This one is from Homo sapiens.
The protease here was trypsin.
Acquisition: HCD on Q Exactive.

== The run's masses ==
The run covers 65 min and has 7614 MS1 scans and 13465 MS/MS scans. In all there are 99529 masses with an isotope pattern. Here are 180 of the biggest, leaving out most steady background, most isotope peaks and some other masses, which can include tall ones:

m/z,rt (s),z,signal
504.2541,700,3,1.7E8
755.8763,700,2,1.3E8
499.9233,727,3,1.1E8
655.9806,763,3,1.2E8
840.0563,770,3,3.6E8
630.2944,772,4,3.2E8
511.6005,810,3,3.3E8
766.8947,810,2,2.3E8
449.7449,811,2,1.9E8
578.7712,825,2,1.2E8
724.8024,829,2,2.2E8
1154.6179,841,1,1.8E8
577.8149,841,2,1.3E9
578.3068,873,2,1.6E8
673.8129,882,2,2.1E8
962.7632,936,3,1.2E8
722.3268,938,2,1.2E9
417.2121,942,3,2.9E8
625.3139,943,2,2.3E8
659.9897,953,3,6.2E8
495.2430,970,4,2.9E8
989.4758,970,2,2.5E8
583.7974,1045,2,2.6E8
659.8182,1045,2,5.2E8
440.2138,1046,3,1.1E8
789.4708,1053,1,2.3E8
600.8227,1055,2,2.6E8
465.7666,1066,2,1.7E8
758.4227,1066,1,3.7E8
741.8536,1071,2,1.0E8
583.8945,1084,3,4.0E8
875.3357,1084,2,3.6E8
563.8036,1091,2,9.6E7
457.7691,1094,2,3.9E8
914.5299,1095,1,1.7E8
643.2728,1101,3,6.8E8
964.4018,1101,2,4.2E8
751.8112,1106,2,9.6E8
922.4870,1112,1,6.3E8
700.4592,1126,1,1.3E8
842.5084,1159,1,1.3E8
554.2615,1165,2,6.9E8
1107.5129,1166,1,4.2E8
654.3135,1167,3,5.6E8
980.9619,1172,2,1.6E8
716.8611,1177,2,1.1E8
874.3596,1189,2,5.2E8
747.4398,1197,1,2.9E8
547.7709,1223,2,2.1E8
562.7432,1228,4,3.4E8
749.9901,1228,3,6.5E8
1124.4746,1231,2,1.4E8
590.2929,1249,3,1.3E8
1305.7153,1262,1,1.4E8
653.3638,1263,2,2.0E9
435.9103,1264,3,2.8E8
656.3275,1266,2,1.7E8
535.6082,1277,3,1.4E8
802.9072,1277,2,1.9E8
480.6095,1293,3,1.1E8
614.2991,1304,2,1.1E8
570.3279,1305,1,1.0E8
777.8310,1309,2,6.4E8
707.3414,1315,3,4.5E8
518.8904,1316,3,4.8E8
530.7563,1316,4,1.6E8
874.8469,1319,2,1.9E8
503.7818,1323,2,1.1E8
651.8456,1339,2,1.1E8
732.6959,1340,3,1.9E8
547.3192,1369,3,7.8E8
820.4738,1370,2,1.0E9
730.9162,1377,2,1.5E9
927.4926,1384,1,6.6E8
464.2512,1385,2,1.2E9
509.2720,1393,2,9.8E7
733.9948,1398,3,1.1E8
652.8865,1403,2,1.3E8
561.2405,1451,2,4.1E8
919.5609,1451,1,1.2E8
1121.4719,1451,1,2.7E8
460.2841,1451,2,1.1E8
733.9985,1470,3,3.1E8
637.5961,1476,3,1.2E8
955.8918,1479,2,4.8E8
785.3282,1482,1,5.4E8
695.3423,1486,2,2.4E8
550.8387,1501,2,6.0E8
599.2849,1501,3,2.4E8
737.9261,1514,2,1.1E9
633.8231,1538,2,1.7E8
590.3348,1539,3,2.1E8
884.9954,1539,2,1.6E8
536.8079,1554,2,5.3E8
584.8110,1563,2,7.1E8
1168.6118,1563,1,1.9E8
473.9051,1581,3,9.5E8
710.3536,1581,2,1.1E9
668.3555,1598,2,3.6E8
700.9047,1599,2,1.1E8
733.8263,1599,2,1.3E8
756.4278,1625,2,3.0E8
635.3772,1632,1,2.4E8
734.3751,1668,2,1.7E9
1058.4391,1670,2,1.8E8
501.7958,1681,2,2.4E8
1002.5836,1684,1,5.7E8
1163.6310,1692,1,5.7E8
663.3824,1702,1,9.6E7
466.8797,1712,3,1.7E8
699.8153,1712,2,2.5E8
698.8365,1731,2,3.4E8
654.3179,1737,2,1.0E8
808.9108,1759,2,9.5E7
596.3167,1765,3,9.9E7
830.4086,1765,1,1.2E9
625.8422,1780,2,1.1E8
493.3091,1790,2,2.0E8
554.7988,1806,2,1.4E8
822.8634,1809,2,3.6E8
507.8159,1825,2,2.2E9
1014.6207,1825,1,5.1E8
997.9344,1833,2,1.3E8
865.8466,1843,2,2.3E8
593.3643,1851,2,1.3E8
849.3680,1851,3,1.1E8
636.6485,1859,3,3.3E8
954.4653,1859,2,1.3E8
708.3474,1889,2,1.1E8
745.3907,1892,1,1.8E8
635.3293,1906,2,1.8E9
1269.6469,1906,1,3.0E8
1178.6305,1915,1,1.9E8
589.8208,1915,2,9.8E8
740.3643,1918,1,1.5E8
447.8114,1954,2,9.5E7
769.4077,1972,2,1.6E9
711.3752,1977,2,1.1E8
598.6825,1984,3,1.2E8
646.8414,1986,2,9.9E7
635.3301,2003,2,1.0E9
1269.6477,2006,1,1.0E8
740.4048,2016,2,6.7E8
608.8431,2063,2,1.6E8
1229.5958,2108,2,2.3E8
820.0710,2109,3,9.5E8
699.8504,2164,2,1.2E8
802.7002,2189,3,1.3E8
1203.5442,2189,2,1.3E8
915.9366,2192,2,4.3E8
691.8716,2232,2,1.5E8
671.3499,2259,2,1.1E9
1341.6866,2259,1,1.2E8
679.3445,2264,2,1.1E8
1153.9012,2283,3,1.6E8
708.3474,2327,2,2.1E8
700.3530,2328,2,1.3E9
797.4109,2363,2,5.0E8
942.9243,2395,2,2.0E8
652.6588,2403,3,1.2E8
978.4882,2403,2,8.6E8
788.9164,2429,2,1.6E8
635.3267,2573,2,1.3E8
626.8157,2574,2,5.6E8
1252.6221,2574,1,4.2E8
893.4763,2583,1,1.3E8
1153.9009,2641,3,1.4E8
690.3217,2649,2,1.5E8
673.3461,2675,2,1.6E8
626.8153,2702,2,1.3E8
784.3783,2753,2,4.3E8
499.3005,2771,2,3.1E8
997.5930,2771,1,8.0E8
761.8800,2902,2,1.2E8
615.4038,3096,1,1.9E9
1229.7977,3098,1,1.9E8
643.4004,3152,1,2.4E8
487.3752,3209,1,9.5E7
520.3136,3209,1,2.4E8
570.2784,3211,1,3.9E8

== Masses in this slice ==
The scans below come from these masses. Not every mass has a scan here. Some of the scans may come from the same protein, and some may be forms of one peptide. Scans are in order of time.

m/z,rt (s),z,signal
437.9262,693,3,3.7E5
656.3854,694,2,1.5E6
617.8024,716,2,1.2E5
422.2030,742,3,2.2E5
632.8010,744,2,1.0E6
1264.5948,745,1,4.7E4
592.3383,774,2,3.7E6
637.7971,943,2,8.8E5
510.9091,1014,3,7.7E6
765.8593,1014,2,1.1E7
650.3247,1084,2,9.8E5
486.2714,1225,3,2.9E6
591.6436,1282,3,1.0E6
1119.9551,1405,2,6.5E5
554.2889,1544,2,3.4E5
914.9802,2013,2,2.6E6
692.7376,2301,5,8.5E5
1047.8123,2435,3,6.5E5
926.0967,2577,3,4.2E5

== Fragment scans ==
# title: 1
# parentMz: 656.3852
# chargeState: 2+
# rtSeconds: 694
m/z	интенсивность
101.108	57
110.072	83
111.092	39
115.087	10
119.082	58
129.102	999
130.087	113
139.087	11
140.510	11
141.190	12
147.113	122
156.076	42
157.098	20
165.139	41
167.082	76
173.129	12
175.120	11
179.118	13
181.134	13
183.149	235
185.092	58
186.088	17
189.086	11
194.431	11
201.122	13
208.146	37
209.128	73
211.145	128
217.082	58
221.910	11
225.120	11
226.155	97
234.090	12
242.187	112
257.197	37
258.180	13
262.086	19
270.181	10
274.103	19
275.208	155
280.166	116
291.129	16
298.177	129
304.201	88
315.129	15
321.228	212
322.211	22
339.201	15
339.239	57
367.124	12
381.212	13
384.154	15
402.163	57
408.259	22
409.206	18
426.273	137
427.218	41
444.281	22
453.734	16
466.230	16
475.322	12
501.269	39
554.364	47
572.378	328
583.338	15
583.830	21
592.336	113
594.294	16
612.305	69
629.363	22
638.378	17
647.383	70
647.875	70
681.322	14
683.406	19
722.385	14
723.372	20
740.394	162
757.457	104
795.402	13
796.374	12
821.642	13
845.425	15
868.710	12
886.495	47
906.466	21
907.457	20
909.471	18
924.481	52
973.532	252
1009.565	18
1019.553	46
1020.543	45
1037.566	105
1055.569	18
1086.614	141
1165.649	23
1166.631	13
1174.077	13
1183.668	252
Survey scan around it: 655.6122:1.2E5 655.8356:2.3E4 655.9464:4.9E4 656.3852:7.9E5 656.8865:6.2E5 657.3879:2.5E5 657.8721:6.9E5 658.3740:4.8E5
Assignment: KPLSEGQPSLKK
Est. probability: 99%
Source protein: Early placenta insulin-like peptide (INSL4, Q14641)
Fragment assignments: y1-H2O 129.10, y5 572.38, y9 973.53, y11 1183.67, PL-CO internal 183.15, b3-H2O 321.23, b7 740.39, y2 275.21, y10 1086.61, b4 426.27, PLS internal 298.18, PL internal 211.15, y1 147.11, PLS-H2O internal 280.17, y1-NH3 130.09, y11(2+) 592.34, LK internal 242.19, b10 1037.57, y7 757.46, b2 226.16, PS-H2O internal 167.08, b2-NH3 209.13, prec-H2O(2+) 647.38, prec-NH3(2+) 647.88, PS internal 185.09, SE internal 217.08, b3 339.24, a1 101.11, SEGQ internal 402.16, b9 924.48, y8 886.50, y5-H2O 554.36, b10-H2O 1019.55, b10-NH3 1020.54, PLSE internal 427.22, y2-H2O 257.20, b2-H2O 208.15, b11 1165.65, b3-NH3 322.21, b4-H2O 408.26, y11-NH3(2+) 583.83, b9-H2O 906.47, b9-NH3 907.46, b7-NH3 723.37, PS-CO internal 157.10, y6-NH3 683.41, SEG internal 274.10, a10 1009.57, GQ internal 186.09, b9-H2O(2+) 453.73, EGQ internal 315.13, b11(2+) 583.34, b7-H2O 722.39, y2-NH3 258.18, y11-NH3 1166.63, LS internal 201.12, y4 475.32, LS-CO internal 173.13, SE-CO internal 189.09

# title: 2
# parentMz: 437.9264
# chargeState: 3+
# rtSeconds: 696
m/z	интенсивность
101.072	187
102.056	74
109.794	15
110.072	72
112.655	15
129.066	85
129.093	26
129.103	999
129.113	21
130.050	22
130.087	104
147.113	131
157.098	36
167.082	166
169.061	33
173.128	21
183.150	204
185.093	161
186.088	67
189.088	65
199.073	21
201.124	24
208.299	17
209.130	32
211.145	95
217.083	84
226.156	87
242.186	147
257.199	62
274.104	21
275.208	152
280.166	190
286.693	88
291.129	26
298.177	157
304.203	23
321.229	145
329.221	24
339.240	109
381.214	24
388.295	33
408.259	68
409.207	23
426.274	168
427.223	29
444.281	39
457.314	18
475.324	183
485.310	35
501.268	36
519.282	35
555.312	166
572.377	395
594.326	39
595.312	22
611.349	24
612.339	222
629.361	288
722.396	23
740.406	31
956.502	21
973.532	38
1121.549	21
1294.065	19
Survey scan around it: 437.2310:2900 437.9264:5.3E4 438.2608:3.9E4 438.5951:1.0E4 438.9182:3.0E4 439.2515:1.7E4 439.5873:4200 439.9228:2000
Same neutral mass as scan 1, in a different charge state and at about the same time. Shared peaks include that scan's b2, b3, b4, y1, y2, y4, y5 and y9.
Assignment: KPLSEGQPSLKK
Est. probability: 99%
Source protein: Early placenta insulin-like peptide (INSL4, Q14641)
Fragment assignments: y1-H2O 129.10, y5 572.38, b6 612.34, PLS-H2O internal 280.17, immonium Q 101.07, y4 475.32, b4 426.27, b5 555.31, PLS internal 298.18, y2 275.21, b3-H2O 321.23, y1 147.11, b3 339.24, y1-NH3 130.09, y5(2+) 286.69, b2 226.16, immonium E 102.06, b4-H2O 408.26, y2-H2O 257.20, b6-H2O 594.33, y9 973.53, b10(2+) 519.28, y3 388.30, b2-NH3 209.13, SLK internal 329.22, b6-NH3 595.31, SEG internal 274.10, y9-NH3 956.50, y4-H2O 457.31

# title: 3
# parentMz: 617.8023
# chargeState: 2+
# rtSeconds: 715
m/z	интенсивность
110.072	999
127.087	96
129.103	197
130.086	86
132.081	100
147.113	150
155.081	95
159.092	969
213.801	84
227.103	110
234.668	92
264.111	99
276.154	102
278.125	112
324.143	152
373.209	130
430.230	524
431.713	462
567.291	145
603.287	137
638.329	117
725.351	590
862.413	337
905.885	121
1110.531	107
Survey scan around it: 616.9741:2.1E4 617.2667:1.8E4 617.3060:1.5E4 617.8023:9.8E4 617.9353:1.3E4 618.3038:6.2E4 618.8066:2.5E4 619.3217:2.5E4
Assignment: VSWHSAHGPEK
Est. probability: 99%
Source protein: Collagen alpha-1(VII) chain (COL7A1, Q02388)
Fragment assignments: immonium H 110.07, immonium W 159.09, y7 725.35, y4 430.23, y8(2+) 431.71, y8 862.41, y1-H2O 129.10, WH internal 324.14, y1 147.11, y5 567.29, y3 373.21, y6 638.33, PE internal 227.10, y2 276.15, GP-CO internal 127.09, GP internal 155.08, y1-NH3 130.09

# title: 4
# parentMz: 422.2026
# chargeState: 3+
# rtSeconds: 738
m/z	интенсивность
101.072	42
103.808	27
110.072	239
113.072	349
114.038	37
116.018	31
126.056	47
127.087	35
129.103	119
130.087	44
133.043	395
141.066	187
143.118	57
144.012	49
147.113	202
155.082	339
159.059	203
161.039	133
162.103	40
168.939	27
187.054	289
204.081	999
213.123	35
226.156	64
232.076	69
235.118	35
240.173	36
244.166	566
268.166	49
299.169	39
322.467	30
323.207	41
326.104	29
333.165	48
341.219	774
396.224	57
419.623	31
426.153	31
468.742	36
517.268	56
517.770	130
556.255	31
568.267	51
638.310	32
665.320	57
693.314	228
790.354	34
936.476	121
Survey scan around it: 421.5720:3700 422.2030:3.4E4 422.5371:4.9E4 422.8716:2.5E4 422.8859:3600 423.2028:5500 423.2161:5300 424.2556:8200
Assignment: C[Carbamidomethyl]APGLQC[Carbamidomethyl]HPPK
Est. probability: 99%
Source protein: Insulin-like growth factor-binding protein 6 (IGFBP6, P24592)
Fragment assignments: a2 204.08, y3 341.22, y2 244.17, a1 133.04, PG internal 155.08, immonium H 110.07, PGLQC[Carbamidomethyl]H internal 693.31, y1 147.11, y8 936.48, y1-H2O 129.10, b2 232.08, y2-H2O 226.16, PGLQ internal 396.22, y9(2+) 517.27, PGL internal 268.17, y1-NH3 130.09, immonium Q 101.07, y3-H2O 323.21, y8(2+) 468.74, PG-CO internal 127.09, HP internal 235.12, y5 638.31, PGLQC[Carbamidomethyl] internal 556.26

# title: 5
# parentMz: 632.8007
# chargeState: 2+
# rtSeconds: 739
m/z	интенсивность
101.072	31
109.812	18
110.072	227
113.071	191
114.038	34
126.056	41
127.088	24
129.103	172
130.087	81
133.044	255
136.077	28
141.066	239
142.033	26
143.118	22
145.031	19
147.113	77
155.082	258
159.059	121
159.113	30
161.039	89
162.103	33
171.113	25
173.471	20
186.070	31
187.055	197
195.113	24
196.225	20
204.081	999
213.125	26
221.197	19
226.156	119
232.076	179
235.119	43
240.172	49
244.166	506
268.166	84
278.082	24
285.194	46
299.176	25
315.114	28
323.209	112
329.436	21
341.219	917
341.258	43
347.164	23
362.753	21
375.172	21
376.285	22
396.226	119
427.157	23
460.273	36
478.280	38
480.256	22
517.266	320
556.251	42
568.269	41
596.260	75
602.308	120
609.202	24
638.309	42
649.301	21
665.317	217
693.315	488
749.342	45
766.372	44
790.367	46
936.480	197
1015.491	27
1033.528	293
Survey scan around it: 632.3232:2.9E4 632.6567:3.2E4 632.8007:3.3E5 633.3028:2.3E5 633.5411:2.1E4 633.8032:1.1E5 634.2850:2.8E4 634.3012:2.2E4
Same neutral mass as scan 4, in a different charge state and at about the same time. Shared peaks include that scan's b2, y1, y2, y3, y5, y8 and y9(2+).
Assignment: C[Carbamidomethyl]APGLQC[Carbamidomethyl]HPPK
Est. probability: 99%
Source protein: Insulin-like growth factor-binding protein 6 (IGFBP6, P24592)
Fragment assignments: a2 204.08, y3 341.22, y2 244.17, PGLQC[Carbamidomethyl]H internal 693.32, y9(2+) 517.27, y9 1033.53, PG internal 155.08, a1 133.04, immonium H 110.07, y8 936.48, b2 232.08, y1-H2O 129.10, PGLQ internal 396.23, y2-H2O 226.16, y3-H2O 323.21, PGL internal 268.17, y1-NH3 130.09, y1 147.11, y6-NH3 749.34, y6 766.37, HP internal 235.12, y5 638.31, y4 478.28, immonium Q 101.07, GL internal 171.11, PP internal 195.11, PG-CO internal 127.09, GL-CO internal 143.12, y6-NH3(2+) 375.17

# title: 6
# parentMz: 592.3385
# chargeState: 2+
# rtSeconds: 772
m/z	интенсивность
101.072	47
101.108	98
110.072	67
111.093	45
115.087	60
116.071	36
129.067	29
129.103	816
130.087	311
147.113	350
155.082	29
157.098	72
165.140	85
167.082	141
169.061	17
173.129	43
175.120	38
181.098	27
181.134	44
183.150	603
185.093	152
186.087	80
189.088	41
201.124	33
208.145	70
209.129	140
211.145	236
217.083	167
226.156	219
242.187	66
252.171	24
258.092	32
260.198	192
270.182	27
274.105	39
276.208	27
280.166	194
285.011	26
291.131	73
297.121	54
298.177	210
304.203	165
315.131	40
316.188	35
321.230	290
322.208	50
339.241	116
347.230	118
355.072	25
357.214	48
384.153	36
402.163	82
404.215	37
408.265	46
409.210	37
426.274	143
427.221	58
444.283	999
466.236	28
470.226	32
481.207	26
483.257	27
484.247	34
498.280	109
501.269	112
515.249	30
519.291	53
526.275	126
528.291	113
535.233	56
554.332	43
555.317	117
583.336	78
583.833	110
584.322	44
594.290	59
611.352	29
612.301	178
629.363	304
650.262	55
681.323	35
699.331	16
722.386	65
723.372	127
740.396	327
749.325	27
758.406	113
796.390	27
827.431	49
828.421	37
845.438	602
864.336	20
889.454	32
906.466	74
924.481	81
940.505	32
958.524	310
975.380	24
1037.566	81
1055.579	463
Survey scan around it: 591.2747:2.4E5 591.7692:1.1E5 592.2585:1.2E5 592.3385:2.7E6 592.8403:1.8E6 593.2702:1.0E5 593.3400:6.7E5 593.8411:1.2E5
Against scan 1, the neutral mass is about 128.09 Da lighter. The peaks in common include that scan's b2, b3, b4, b7, b9, b10 and y1. Shifted by that mass, divided by the ion's charge: scan 1's b11(2+) to 519.29 (b10(2+) here), y4 to 347.23 (y3 here), y5 to 444.28 (y4 here), y7 to 629.36 (y6 here), y8 to 758.41 (y7 here).
Assignment: KPLSEGQPSLK
Est. probability: 99%
Source protein: Early placenta insulin-like peptide (INSL4, Q14641)
Fragment assignments: y4 444.28, y1-H2O 129.10, PL-CO internal 183.15, y8 845.44, y10 1055.58, y1 147.11, b7 740.40, y1-NH3 130.09, y9 958.52, y6 629.36, b3-H2O 321.23, PL internal 211.15, b2 226.16, PLS internal 298.18, PLS-H2O internal 280.17, y2 260.20, PLSEGQ internal 612.30, SE internal 217.08, PS internal 185.09, b4 426.27, PS-H2O internal 167.08, b2-NH3 209.13, b7-NH3 723.37, y3 347.23, b5 555.32, b3 339.24, y7 758.41, y10(2+) 528.29, prec-NH3(2+) 583.83, a1 101.11, SEGQ internal 402.16, b9 924.48, b10 1037.57, GQ internal 186.09, prec-H2O(2+) 583.34, b9-H2O 906.47, PS-CO internal 157.10, b2-H2O 208.15, y2-H2O 242.19, b7-H2O 722.39, PLSE internal 427.22, EGQ-H2O internal 297.12, b10(2+) 519.29, y8-H2O 827.43, immonium Q 101.07, b4-H2O 408.27, LS-CO internal 173.13, y5-H2O 554.33, SE-CO internal 189.09, EGQ internal 315.13, SEG internal 274.11, LS internal 201.12, y9-H2O 940.51, y6-H2O 611.35

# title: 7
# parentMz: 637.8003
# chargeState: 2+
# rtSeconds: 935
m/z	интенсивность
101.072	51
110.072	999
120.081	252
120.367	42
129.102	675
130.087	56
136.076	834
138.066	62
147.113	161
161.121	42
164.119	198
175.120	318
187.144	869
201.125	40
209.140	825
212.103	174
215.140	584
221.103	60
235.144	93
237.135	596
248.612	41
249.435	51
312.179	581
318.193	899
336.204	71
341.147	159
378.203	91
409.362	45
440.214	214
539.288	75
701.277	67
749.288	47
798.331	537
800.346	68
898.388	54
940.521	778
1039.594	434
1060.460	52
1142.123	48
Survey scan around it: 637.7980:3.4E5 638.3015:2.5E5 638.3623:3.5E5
Assignment: TLYVPNC[Carbamidomethyl]DHR
Est. probability: 99%
Source protein: Insulin-like growth factor-binding protein 6 (IGFBP6, P24592)
Fragment assignments: immonium H 110.07, a2 187.14, immonium Y 136.08, b2 215.14, y2 312.18, y6 798.33, y1 175.12, PN internal 212.10, b3 378.20, y5 701.28, y8 1060.46

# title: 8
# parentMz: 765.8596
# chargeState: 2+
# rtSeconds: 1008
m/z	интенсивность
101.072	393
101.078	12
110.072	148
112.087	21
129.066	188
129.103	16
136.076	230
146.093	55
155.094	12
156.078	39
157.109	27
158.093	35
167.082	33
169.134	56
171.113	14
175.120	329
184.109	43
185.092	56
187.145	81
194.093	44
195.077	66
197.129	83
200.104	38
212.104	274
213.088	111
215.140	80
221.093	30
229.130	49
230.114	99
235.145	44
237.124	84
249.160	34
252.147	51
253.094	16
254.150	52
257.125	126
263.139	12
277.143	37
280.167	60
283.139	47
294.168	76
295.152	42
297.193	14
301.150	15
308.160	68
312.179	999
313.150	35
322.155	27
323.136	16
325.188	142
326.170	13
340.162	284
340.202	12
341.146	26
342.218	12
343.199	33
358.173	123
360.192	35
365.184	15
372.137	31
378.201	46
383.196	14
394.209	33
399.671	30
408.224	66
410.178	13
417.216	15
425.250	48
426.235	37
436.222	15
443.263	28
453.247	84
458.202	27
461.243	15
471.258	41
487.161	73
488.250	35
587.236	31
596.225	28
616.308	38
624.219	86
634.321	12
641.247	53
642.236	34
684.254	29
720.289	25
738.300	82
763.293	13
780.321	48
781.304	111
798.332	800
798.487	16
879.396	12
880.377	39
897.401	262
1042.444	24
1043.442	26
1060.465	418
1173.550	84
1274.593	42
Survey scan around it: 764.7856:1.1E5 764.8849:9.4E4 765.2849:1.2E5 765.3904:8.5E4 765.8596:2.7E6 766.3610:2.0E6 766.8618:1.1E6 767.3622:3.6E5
Compared with scan 7, the neutral mass is about 256.12 Da heavier. Shared peaks include scan 7's y1, y2, y6 and y8. Moved by the same mass: scan 7's b2 to 471.26 (b5 here), b3 to 634.32 (b6 here).
Assignment: GAQTLYVPNC[Carbamidomethyl]DHR
Est. probability: 99%
Source protein: Insulin-like growth factor-binding protein 6 (IGFBP6, P24592)
Fragment assignments: y2 312.18, y6 798.33, y8 1060.47, a2 101.07, y1 175.12, b4-H2O 340.16, PN internal 212.10, y7 897.40, immonium Y 136.08, b2 129.07, immonium H 110.07, QTL-H2O internal 325.19, b3 257.13, b4 358.17, y6-NH3 781.30, QT internal 230.11, PNC[Carbamidomethyl]DH internal 624.22, y9 1173.55, b5-H2O 453.25, VP internal 197.13, TL-CO internal 187.15, TL internal 215.14, y2-H2O 294.17, PNC[Carbamidomethyl]D internal 487.16, VP-CO internal 169.13, a3 229.13, y6-H2O 780.32, AQT-H2O internal 283.14, TLY internal 378.20, YV-CO internal 235.15, PN-CO internal 184.11, y10 1274.59, y2-NH3 295.15, b5 471.26, y7-NH3 880.38, b6-H2O 616.31, AQ internal 200.10, y1-NH3 158.09, YVP internal 360.19, QTL internal 343.20, PNC[Carbamidomethyl] internal 372.14, y4 587.24, y6(2+) 399.67, y5-NH3 684.25, a5 443.26, y1-H2O 157.11, b4-NH3 341.15, y8-NH3 1043.44, immonium R-NH3 112.09, DH internal 253.09, AQT internal 301.15, y3-NH3 410.18, y7-H2O 879.40, b6 634.32, YV internal 263.14

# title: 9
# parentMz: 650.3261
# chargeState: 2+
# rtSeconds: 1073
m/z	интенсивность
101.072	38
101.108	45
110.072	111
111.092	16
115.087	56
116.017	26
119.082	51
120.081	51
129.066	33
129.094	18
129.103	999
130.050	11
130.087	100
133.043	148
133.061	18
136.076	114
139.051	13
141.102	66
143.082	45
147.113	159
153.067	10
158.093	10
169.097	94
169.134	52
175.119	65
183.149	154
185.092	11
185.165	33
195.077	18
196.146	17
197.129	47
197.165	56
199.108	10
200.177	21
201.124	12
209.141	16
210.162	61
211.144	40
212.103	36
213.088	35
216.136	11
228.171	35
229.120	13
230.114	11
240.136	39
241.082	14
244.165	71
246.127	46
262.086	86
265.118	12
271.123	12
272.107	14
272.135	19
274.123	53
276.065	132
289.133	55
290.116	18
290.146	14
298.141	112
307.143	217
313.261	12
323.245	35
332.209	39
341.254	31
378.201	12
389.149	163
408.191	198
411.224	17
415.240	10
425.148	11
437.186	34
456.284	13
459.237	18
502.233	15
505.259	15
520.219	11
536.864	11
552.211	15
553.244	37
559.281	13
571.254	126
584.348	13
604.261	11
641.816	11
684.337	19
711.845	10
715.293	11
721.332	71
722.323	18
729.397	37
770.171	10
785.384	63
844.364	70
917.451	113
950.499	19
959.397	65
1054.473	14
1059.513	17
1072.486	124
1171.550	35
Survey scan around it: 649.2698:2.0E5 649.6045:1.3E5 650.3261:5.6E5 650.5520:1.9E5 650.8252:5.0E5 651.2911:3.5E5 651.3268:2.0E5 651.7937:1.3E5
Assignment: KVIDC[Carbamidomethyl]LYTC[Carbamidomethyl]K
Est. probability: 99%
Source protein: Calsyntenin-1 (CLSTN1, O94985)
Fragment assignments: y1-H2O 129.10, y2 307.14, y3 408.19, IDC[Carbamidomethyl] internal 389.15, y1 147.11, immonium C(cam) 133.04, y4 571.25, y8 1072.49, immonium Y 136.08, y1-NH3 130.09, y6 844.36, y7 959.40, b2-H2O 210.16, y2-H2O 289.13, a1 101.11, b2-NH3 211.14, b6 729.40, y4-H2O 553.24, y9 1171.55, b2 228.17, b3-H2O 323.25, C[Carbamidomethyl]LY internal 437.19, b3 341.25, a2 200.18, y5 684.34, y2-NH3 290.12, DC[Carbamidomethyl]LY internal 552.21, IDC[Carbamidomethyl]L internal 502.23, y8-H2O 1054.47, b4 456.28, a3 313.26, LYT internal 378.20, YTC[Carbamidomethyl] internal 425.15, prec-NH3(2+) 641.82

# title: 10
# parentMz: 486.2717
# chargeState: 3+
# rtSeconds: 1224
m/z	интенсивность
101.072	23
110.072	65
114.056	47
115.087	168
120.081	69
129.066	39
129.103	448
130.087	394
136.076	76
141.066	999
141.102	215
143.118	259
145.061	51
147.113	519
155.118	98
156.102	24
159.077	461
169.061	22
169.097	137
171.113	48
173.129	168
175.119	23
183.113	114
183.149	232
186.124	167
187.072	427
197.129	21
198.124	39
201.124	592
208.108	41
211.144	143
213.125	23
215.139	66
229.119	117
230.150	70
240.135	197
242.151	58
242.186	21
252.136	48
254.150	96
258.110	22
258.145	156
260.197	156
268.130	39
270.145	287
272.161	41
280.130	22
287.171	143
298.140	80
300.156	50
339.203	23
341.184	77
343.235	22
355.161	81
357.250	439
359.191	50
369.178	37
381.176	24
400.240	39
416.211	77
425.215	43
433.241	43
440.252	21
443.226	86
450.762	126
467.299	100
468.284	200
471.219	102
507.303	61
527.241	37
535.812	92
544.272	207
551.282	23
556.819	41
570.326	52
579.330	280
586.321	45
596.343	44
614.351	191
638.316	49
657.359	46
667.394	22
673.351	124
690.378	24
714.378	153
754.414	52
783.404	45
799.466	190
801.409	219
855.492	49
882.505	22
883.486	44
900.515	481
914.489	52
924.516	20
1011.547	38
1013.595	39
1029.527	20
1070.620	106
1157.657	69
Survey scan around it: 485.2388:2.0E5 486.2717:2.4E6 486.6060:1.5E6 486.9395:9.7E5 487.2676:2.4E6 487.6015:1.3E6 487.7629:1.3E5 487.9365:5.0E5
Assignment: ADLSGITK[Carbamidomethyl]EQPLK
Est. probability: 75%
Other candidates: something else (25%)
Fragment assignments: y1 147.11, y7 900.52, a2 159.08, y1-H2O 129.10, y3 357.25, b2 187.07, y1-NH3 130.09, y10(2+) 579.33, TK[Carbamidomethyl]EQ internal 544.27, y4-NH3 468.28, LSG-H2O internal 240.14, y5 614.35, y6 799.47, LSG internal 258.15, y2 260.20, y7(2+) 450.76, y9 1070.62, y4-H2O 467.30, y9(2+) 535.81, K[Carbamidomethyl]EQ internal 443.23, EQP internal 355.16, TK[Carbamidomethyl]E internal 416.21, y10 1157.66, y8(2+) 507.30, y10-H2O(2+) 570.33, b3 300.16, SGIT internal 359.19, y7-NH3 883.49, y5-H2O 596.34, K[Carbamidomethyl]EQ-H2O internal 425.22, a3 272.16, y8 1013.60, y6(2+) 400.24, b4-H2O 369.18, immonium Q 101.07, QPL internal 339.20, b2-H2O 169.06, y7-H2O 882.51, y2-H2O 242.19

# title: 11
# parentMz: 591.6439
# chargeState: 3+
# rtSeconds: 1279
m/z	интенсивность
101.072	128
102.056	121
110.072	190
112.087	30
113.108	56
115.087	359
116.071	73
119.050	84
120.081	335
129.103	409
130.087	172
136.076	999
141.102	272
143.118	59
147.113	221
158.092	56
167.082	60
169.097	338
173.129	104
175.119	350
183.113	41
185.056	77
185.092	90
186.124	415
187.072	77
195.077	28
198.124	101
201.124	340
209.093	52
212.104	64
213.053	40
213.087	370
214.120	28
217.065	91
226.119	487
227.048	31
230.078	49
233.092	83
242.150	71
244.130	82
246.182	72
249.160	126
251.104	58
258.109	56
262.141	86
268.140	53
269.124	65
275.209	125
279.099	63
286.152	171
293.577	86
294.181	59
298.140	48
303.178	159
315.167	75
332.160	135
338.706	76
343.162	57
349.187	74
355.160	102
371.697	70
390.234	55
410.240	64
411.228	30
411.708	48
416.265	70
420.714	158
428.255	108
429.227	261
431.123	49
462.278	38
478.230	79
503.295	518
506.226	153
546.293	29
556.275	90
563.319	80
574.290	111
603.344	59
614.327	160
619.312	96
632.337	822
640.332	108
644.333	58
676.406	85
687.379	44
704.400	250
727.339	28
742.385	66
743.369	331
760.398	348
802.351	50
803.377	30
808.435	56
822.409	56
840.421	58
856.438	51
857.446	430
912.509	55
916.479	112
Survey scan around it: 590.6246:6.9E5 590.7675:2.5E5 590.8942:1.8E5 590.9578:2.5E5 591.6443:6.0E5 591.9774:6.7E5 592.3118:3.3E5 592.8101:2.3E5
Assignment: LYK[Carbamidomethyl]ELPDPQESIQR
Est. probability: 70%
Other candidates: something else (30%)
Fragment assignments: immonium Y 136.08, y5 632.34, y4 503.30, PQ internal 226.12, y7 857.45, PD internal 213.09, y1 175.12, y6 760.40, SI internal 201.12, y6-NH3 743.37, y7(2+) 429.23, b5 704.40, y2-NH3 286.15, y5-H2O 614.33, y2 303.18, y7-NH3(2+) 420.71, immonium Q 101.07, a2 249.16, immonium E 102.06, b7 916.48, b4-NH3 574.29, K[Carbamidomethyl]EL internal 428.26, SI-CO internal 173.13, PQE internal 355.16, PQ-CO internal 198.12, PD-CO internal 185.09, a5 676.41, y8-NH3(2+) 478.23, K[Carbamidomethyl]E internal 315.17, YK[Carbamidomethyl] internal 349.19, IQ internal 242.15, y3 416.27, y6-H2O(2+) 371.70, y6-H2O 742.39, K[Carbamidomethyl]EL-H2O internal 410.24, y7-NH3 840.42, y1-NH3 158.09, QE internal 258.11, b5-NH3 687.38, SI-H2O internal 183.11, b3 462.28, immonium R-NH3 112.09

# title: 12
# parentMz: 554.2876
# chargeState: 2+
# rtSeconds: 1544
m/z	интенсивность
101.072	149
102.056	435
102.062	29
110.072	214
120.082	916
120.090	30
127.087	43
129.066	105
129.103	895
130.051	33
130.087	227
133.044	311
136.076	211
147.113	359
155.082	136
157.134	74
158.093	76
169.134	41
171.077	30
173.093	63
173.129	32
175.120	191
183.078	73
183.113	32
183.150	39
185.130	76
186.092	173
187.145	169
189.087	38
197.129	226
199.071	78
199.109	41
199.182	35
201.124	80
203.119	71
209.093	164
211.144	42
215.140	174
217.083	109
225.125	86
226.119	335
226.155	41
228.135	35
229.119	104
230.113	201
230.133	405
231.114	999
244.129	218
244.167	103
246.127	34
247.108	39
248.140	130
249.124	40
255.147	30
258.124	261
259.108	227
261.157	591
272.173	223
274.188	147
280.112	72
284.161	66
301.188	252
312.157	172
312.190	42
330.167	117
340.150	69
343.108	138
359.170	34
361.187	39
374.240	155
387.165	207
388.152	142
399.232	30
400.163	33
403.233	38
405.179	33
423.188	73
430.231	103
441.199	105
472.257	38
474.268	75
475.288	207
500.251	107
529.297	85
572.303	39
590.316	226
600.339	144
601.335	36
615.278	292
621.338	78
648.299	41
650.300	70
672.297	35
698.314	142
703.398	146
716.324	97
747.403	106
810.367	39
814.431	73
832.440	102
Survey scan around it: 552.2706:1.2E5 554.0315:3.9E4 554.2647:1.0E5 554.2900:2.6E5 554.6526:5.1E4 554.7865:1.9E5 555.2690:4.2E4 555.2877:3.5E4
Assignment: QFELDTLNK
Est. probability: 99%
Source protein: Protocadherin Fat 1 (FAT1, Q14517)
Fragment assignments: immonium F 120.08, y1-H2O 129.10, y2 261.16, immonium E 102.06, y1 147.11, b5-H2O 615.28, b2-H2O 258.12, y1-NH3 130.09, b2-NH3 259.11, y5 590.32, y2-NH3 244.13, y4 475.29, b3-H2O 387.17, LDT-H2O internal 312.16, y3 374.24, a1 101.07, y6 703.40, b3-NH3 388.15, a2 248.14, LDT internal 330.17, b4-H2O 500.25, y7 832.44, b6-H2O 716.32, y7-H2O 814.43, y5-H2O 572.30, b3 405.18

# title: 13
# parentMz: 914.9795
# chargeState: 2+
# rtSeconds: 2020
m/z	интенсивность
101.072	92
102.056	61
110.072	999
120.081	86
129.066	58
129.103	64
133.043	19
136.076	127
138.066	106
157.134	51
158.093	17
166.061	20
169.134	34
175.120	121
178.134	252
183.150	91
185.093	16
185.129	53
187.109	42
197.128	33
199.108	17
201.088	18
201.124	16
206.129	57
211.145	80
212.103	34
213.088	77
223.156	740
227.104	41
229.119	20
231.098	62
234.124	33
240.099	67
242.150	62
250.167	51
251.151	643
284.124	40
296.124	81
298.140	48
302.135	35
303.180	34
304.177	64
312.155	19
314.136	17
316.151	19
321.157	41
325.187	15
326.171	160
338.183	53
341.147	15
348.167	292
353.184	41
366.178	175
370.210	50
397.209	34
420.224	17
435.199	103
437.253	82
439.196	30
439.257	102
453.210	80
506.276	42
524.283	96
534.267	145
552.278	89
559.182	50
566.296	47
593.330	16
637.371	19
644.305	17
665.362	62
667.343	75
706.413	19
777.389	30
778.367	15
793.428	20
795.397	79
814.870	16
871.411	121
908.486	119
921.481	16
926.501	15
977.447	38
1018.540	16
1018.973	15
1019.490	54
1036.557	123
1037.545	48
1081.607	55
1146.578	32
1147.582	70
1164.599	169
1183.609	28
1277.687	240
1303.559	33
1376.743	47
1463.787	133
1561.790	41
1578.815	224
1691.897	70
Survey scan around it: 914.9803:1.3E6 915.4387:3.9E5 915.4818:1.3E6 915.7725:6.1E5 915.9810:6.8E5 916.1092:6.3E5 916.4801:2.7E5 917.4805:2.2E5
Assignment: HLDSVLQQLQTEVYR
Est. probability: 99%
Source protein: Insulin-like growth factor-binding protein 6 (IGFBP6, P24592)
Fragment assignments: immonium H 110.07, a2 223.16, b2 251.15, b3-H2O 348.17, y10 1277.69, y13 1578.82, b3 366.18, y9 1164.60, b5-H2O 534.27, y12 1463.79, immonium Y 136.08, y1 175.12, y7 908.49, b4-H2O 435.20, a5 524.28, immonium Q 101.07, b5 552.28, y3 437.25, b4 453.21, y6 795.40, TE-H2O internal 213.09, y5 667.34, y14 1691.90, y9-NH3 1147.58, TE internal 231.10, b6 665.36, LQ internal 242.15, immonium E 102.06, y2 338.18, LQQ internal 370.21, LDS-H2O internal 298.14, y4 566.30, y11 1376.74, SV internal 187.11, y2-NH3 321.16, y13-NH3 1561.79, DSV-H2O internal 284.12, DSV internal 302.14, y6-H2O 777.39, b7 793.43, LD internal 229.12, LDS internal 316.15, a6 637.37, y1-NH3 158.09, y3-NH3 420.22, LD-CO internal 201.12, b8 921.48, y8-H2O 1018.54, y6-NH3 778.37

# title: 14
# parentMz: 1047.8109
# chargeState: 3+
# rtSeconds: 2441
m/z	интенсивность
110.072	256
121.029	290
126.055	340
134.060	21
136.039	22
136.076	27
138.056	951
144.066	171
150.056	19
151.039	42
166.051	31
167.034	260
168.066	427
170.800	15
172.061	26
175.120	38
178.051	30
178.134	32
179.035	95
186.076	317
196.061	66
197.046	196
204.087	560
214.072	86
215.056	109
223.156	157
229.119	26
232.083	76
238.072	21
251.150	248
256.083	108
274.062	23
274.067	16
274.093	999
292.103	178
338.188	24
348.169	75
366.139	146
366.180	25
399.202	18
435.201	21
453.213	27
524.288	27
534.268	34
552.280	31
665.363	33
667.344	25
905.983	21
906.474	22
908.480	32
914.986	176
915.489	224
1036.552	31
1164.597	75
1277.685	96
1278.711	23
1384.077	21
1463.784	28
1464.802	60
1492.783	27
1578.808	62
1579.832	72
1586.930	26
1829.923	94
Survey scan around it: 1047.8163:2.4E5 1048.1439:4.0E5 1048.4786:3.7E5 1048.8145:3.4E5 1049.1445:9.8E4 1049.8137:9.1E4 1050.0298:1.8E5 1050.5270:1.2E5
Assignment: HLDSVLQQLQTEVYR with O-linked sugar of composition HexNAc2Hex2NeuAc2 (+1312.455 Da) (unlocalised)
Est. probability: 90%
Source protein: Insulin-like growth factor-binding protein 6 (IGFBP6, P24592)
Fragment assignments: ox NeuAc-H2O 274.09, ox HexNAc fragment 138.06, ox HexNAc 204.09, ox HexNAc-2H2O 168.07, ox HexNAc-H2O 186.08, immonium H 110.07, b2 251.15, Y0(2+) 13C 915.49, ox NeuAc 292.10, Y0(2+) 914.99, ox HexNAc fragment 144.07, a2 223.16, ox HexHexNAc 366.14, y10 1277.69, y9 1164.60, b3-H2O 348.17, y13 1578.81, y1 175.12, b5-H2O 534.27, b6 665.36, y7 908.48, y8 1036.55, b5 552.28, y12 1463.78, a5 524.29, immonium Y 136.08, b4 453.21, LD internal 229.12, y5 667.34, b3 366.18, y2 338.19, b4-H2O 435.20

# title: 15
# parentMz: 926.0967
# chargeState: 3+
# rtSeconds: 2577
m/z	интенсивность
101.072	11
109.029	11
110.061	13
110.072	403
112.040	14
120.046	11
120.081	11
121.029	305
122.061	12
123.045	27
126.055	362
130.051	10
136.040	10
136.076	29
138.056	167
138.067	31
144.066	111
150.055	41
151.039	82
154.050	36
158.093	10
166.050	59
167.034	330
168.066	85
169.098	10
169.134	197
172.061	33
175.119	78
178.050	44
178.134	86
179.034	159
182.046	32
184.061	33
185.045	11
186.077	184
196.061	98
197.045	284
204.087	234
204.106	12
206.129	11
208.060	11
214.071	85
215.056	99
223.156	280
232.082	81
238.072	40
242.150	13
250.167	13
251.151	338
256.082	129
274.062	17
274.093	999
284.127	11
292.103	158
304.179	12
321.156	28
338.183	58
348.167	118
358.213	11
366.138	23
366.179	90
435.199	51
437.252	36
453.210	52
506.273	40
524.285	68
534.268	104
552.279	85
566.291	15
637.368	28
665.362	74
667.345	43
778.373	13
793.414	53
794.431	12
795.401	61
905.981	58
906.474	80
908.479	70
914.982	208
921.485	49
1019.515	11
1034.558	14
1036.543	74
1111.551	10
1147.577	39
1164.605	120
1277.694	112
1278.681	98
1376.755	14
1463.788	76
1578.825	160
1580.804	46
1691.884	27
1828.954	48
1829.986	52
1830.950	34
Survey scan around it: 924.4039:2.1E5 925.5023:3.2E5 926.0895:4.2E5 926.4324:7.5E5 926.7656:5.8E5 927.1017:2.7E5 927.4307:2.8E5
Assignment: HLDSVLQQLQTEVYR with O-linked sugar of composition HexNAc1Hex1NeuAc2 (+947.323 Da) (unlocalised)
Est. probability: 90%
Source protein: Insulin-like growth factor-binding protein 6 (IGFBP6, P24592)
Fragment assignments: ox NeuAc-H2O 274.09, immonium H 110.07, b2 251.15, a2 223.16, ox HexNAc 204.09, Y0(2+) 914.98, ox HexNAc-H2O 186.08, ox HexNAc fragment 138.06, y13 1578.83, ox NeuAc 292.10, y9 1164.61, b3-H2O 348.17, y10 1277.69, ox HexNAc fragment 144.07, b5-H2O 534.27, b3 366.18, b5 552.28, ox HexNAc-2H2O 168.07, y1 175.12, y12 1463.79, y8 1036.54, b6 665.36, y7 908.48, a5 524.29, y6 795.40, y2 338.18, b7 793.41, b4 453.21, b4-H2O 435.20, b8 921.49, Y0 1828.95, y5 667.35, y9-NH3 1147.58, y3 437.25, immonium Y 136.08, a6 637.37, y2-NH3 321.16, y14 1691.88, ox HexHexNAc 366.14, y4 566.29, b9 1034.56, y11 1376.76, y6-NH3 778.37, LQ internal 242.15, y8-NH3 1019.52, immonium Q 101.07, y1-NH3 158.09

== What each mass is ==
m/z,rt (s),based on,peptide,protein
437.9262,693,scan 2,KPLSEGQPSLKK,INSL4
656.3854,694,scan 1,KPLSEGQPSLKK,INSL4
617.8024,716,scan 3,VSWHSAHGPEK,COL7A1
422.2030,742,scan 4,C[Carbamidomethyl]APGLQC[Carbamidomethyl]HPPK,IGFBP6
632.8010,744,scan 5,C[Carbamidomethyl]APGLQC[Carbamidomethyl]HPPK,IGFBP6
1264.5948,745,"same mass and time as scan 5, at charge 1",C[Carbamidomethyl]APGLQC[Carbamidomethyl]HPPK,IGFBP6
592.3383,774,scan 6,KPLSEGQPSLK,INSL4
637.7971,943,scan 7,TLYVPNC[Carbamidomethyl]DHR,IGFBP6
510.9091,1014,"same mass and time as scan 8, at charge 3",GAQTLYVPNC[Carbamidomethyl]DHR,IGFBP6
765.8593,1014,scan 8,GAQTLYVPNC[Carbamidomethyl]DHR,IGFBP6
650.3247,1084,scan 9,KVIDC[Carbamidomethyl]LYTC[Carbamidomethyl]K,CLSTN1
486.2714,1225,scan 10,ADLSGITK[Carbamidomethyl]EQPLK (uncertain),-
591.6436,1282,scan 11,LYK[Carbamidomethyl]ELPDPQESIQR (uncertain),-
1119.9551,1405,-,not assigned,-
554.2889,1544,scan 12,QFELDTLNK,FAT1
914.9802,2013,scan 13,HLDSVLQQLQTEVYR,IGFBP6
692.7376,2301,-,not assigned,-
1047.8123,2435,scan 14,HLDSVLQQLQTEVYR + O-linked sugar of composition HexNAc2Hex2NeuAc2 (+1312.455 Da) (site open),IGFBP6
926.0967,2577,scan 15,"HLDSVLQQLQTEVYR and O-linked sugar of composition HexNAc1Hex1NeuAc2 (+947.323 Da), position not fixed by the fragments",IGFBP6

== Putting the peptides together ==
- Scans 1, 2 and 6: 2 peptides of Early placenta insulin-like peptide (INSL4, Q14641). These scans cover residues 95-106 of its 139 residues.
- Scans 4, 5, 7, 8, 13, 14 and 15: 4 peptides of Insulin-like growth factor-binding protein 6 (IGFBP6, P24592). These scans cover residues 78-88 and 166-193 of its 240 residues.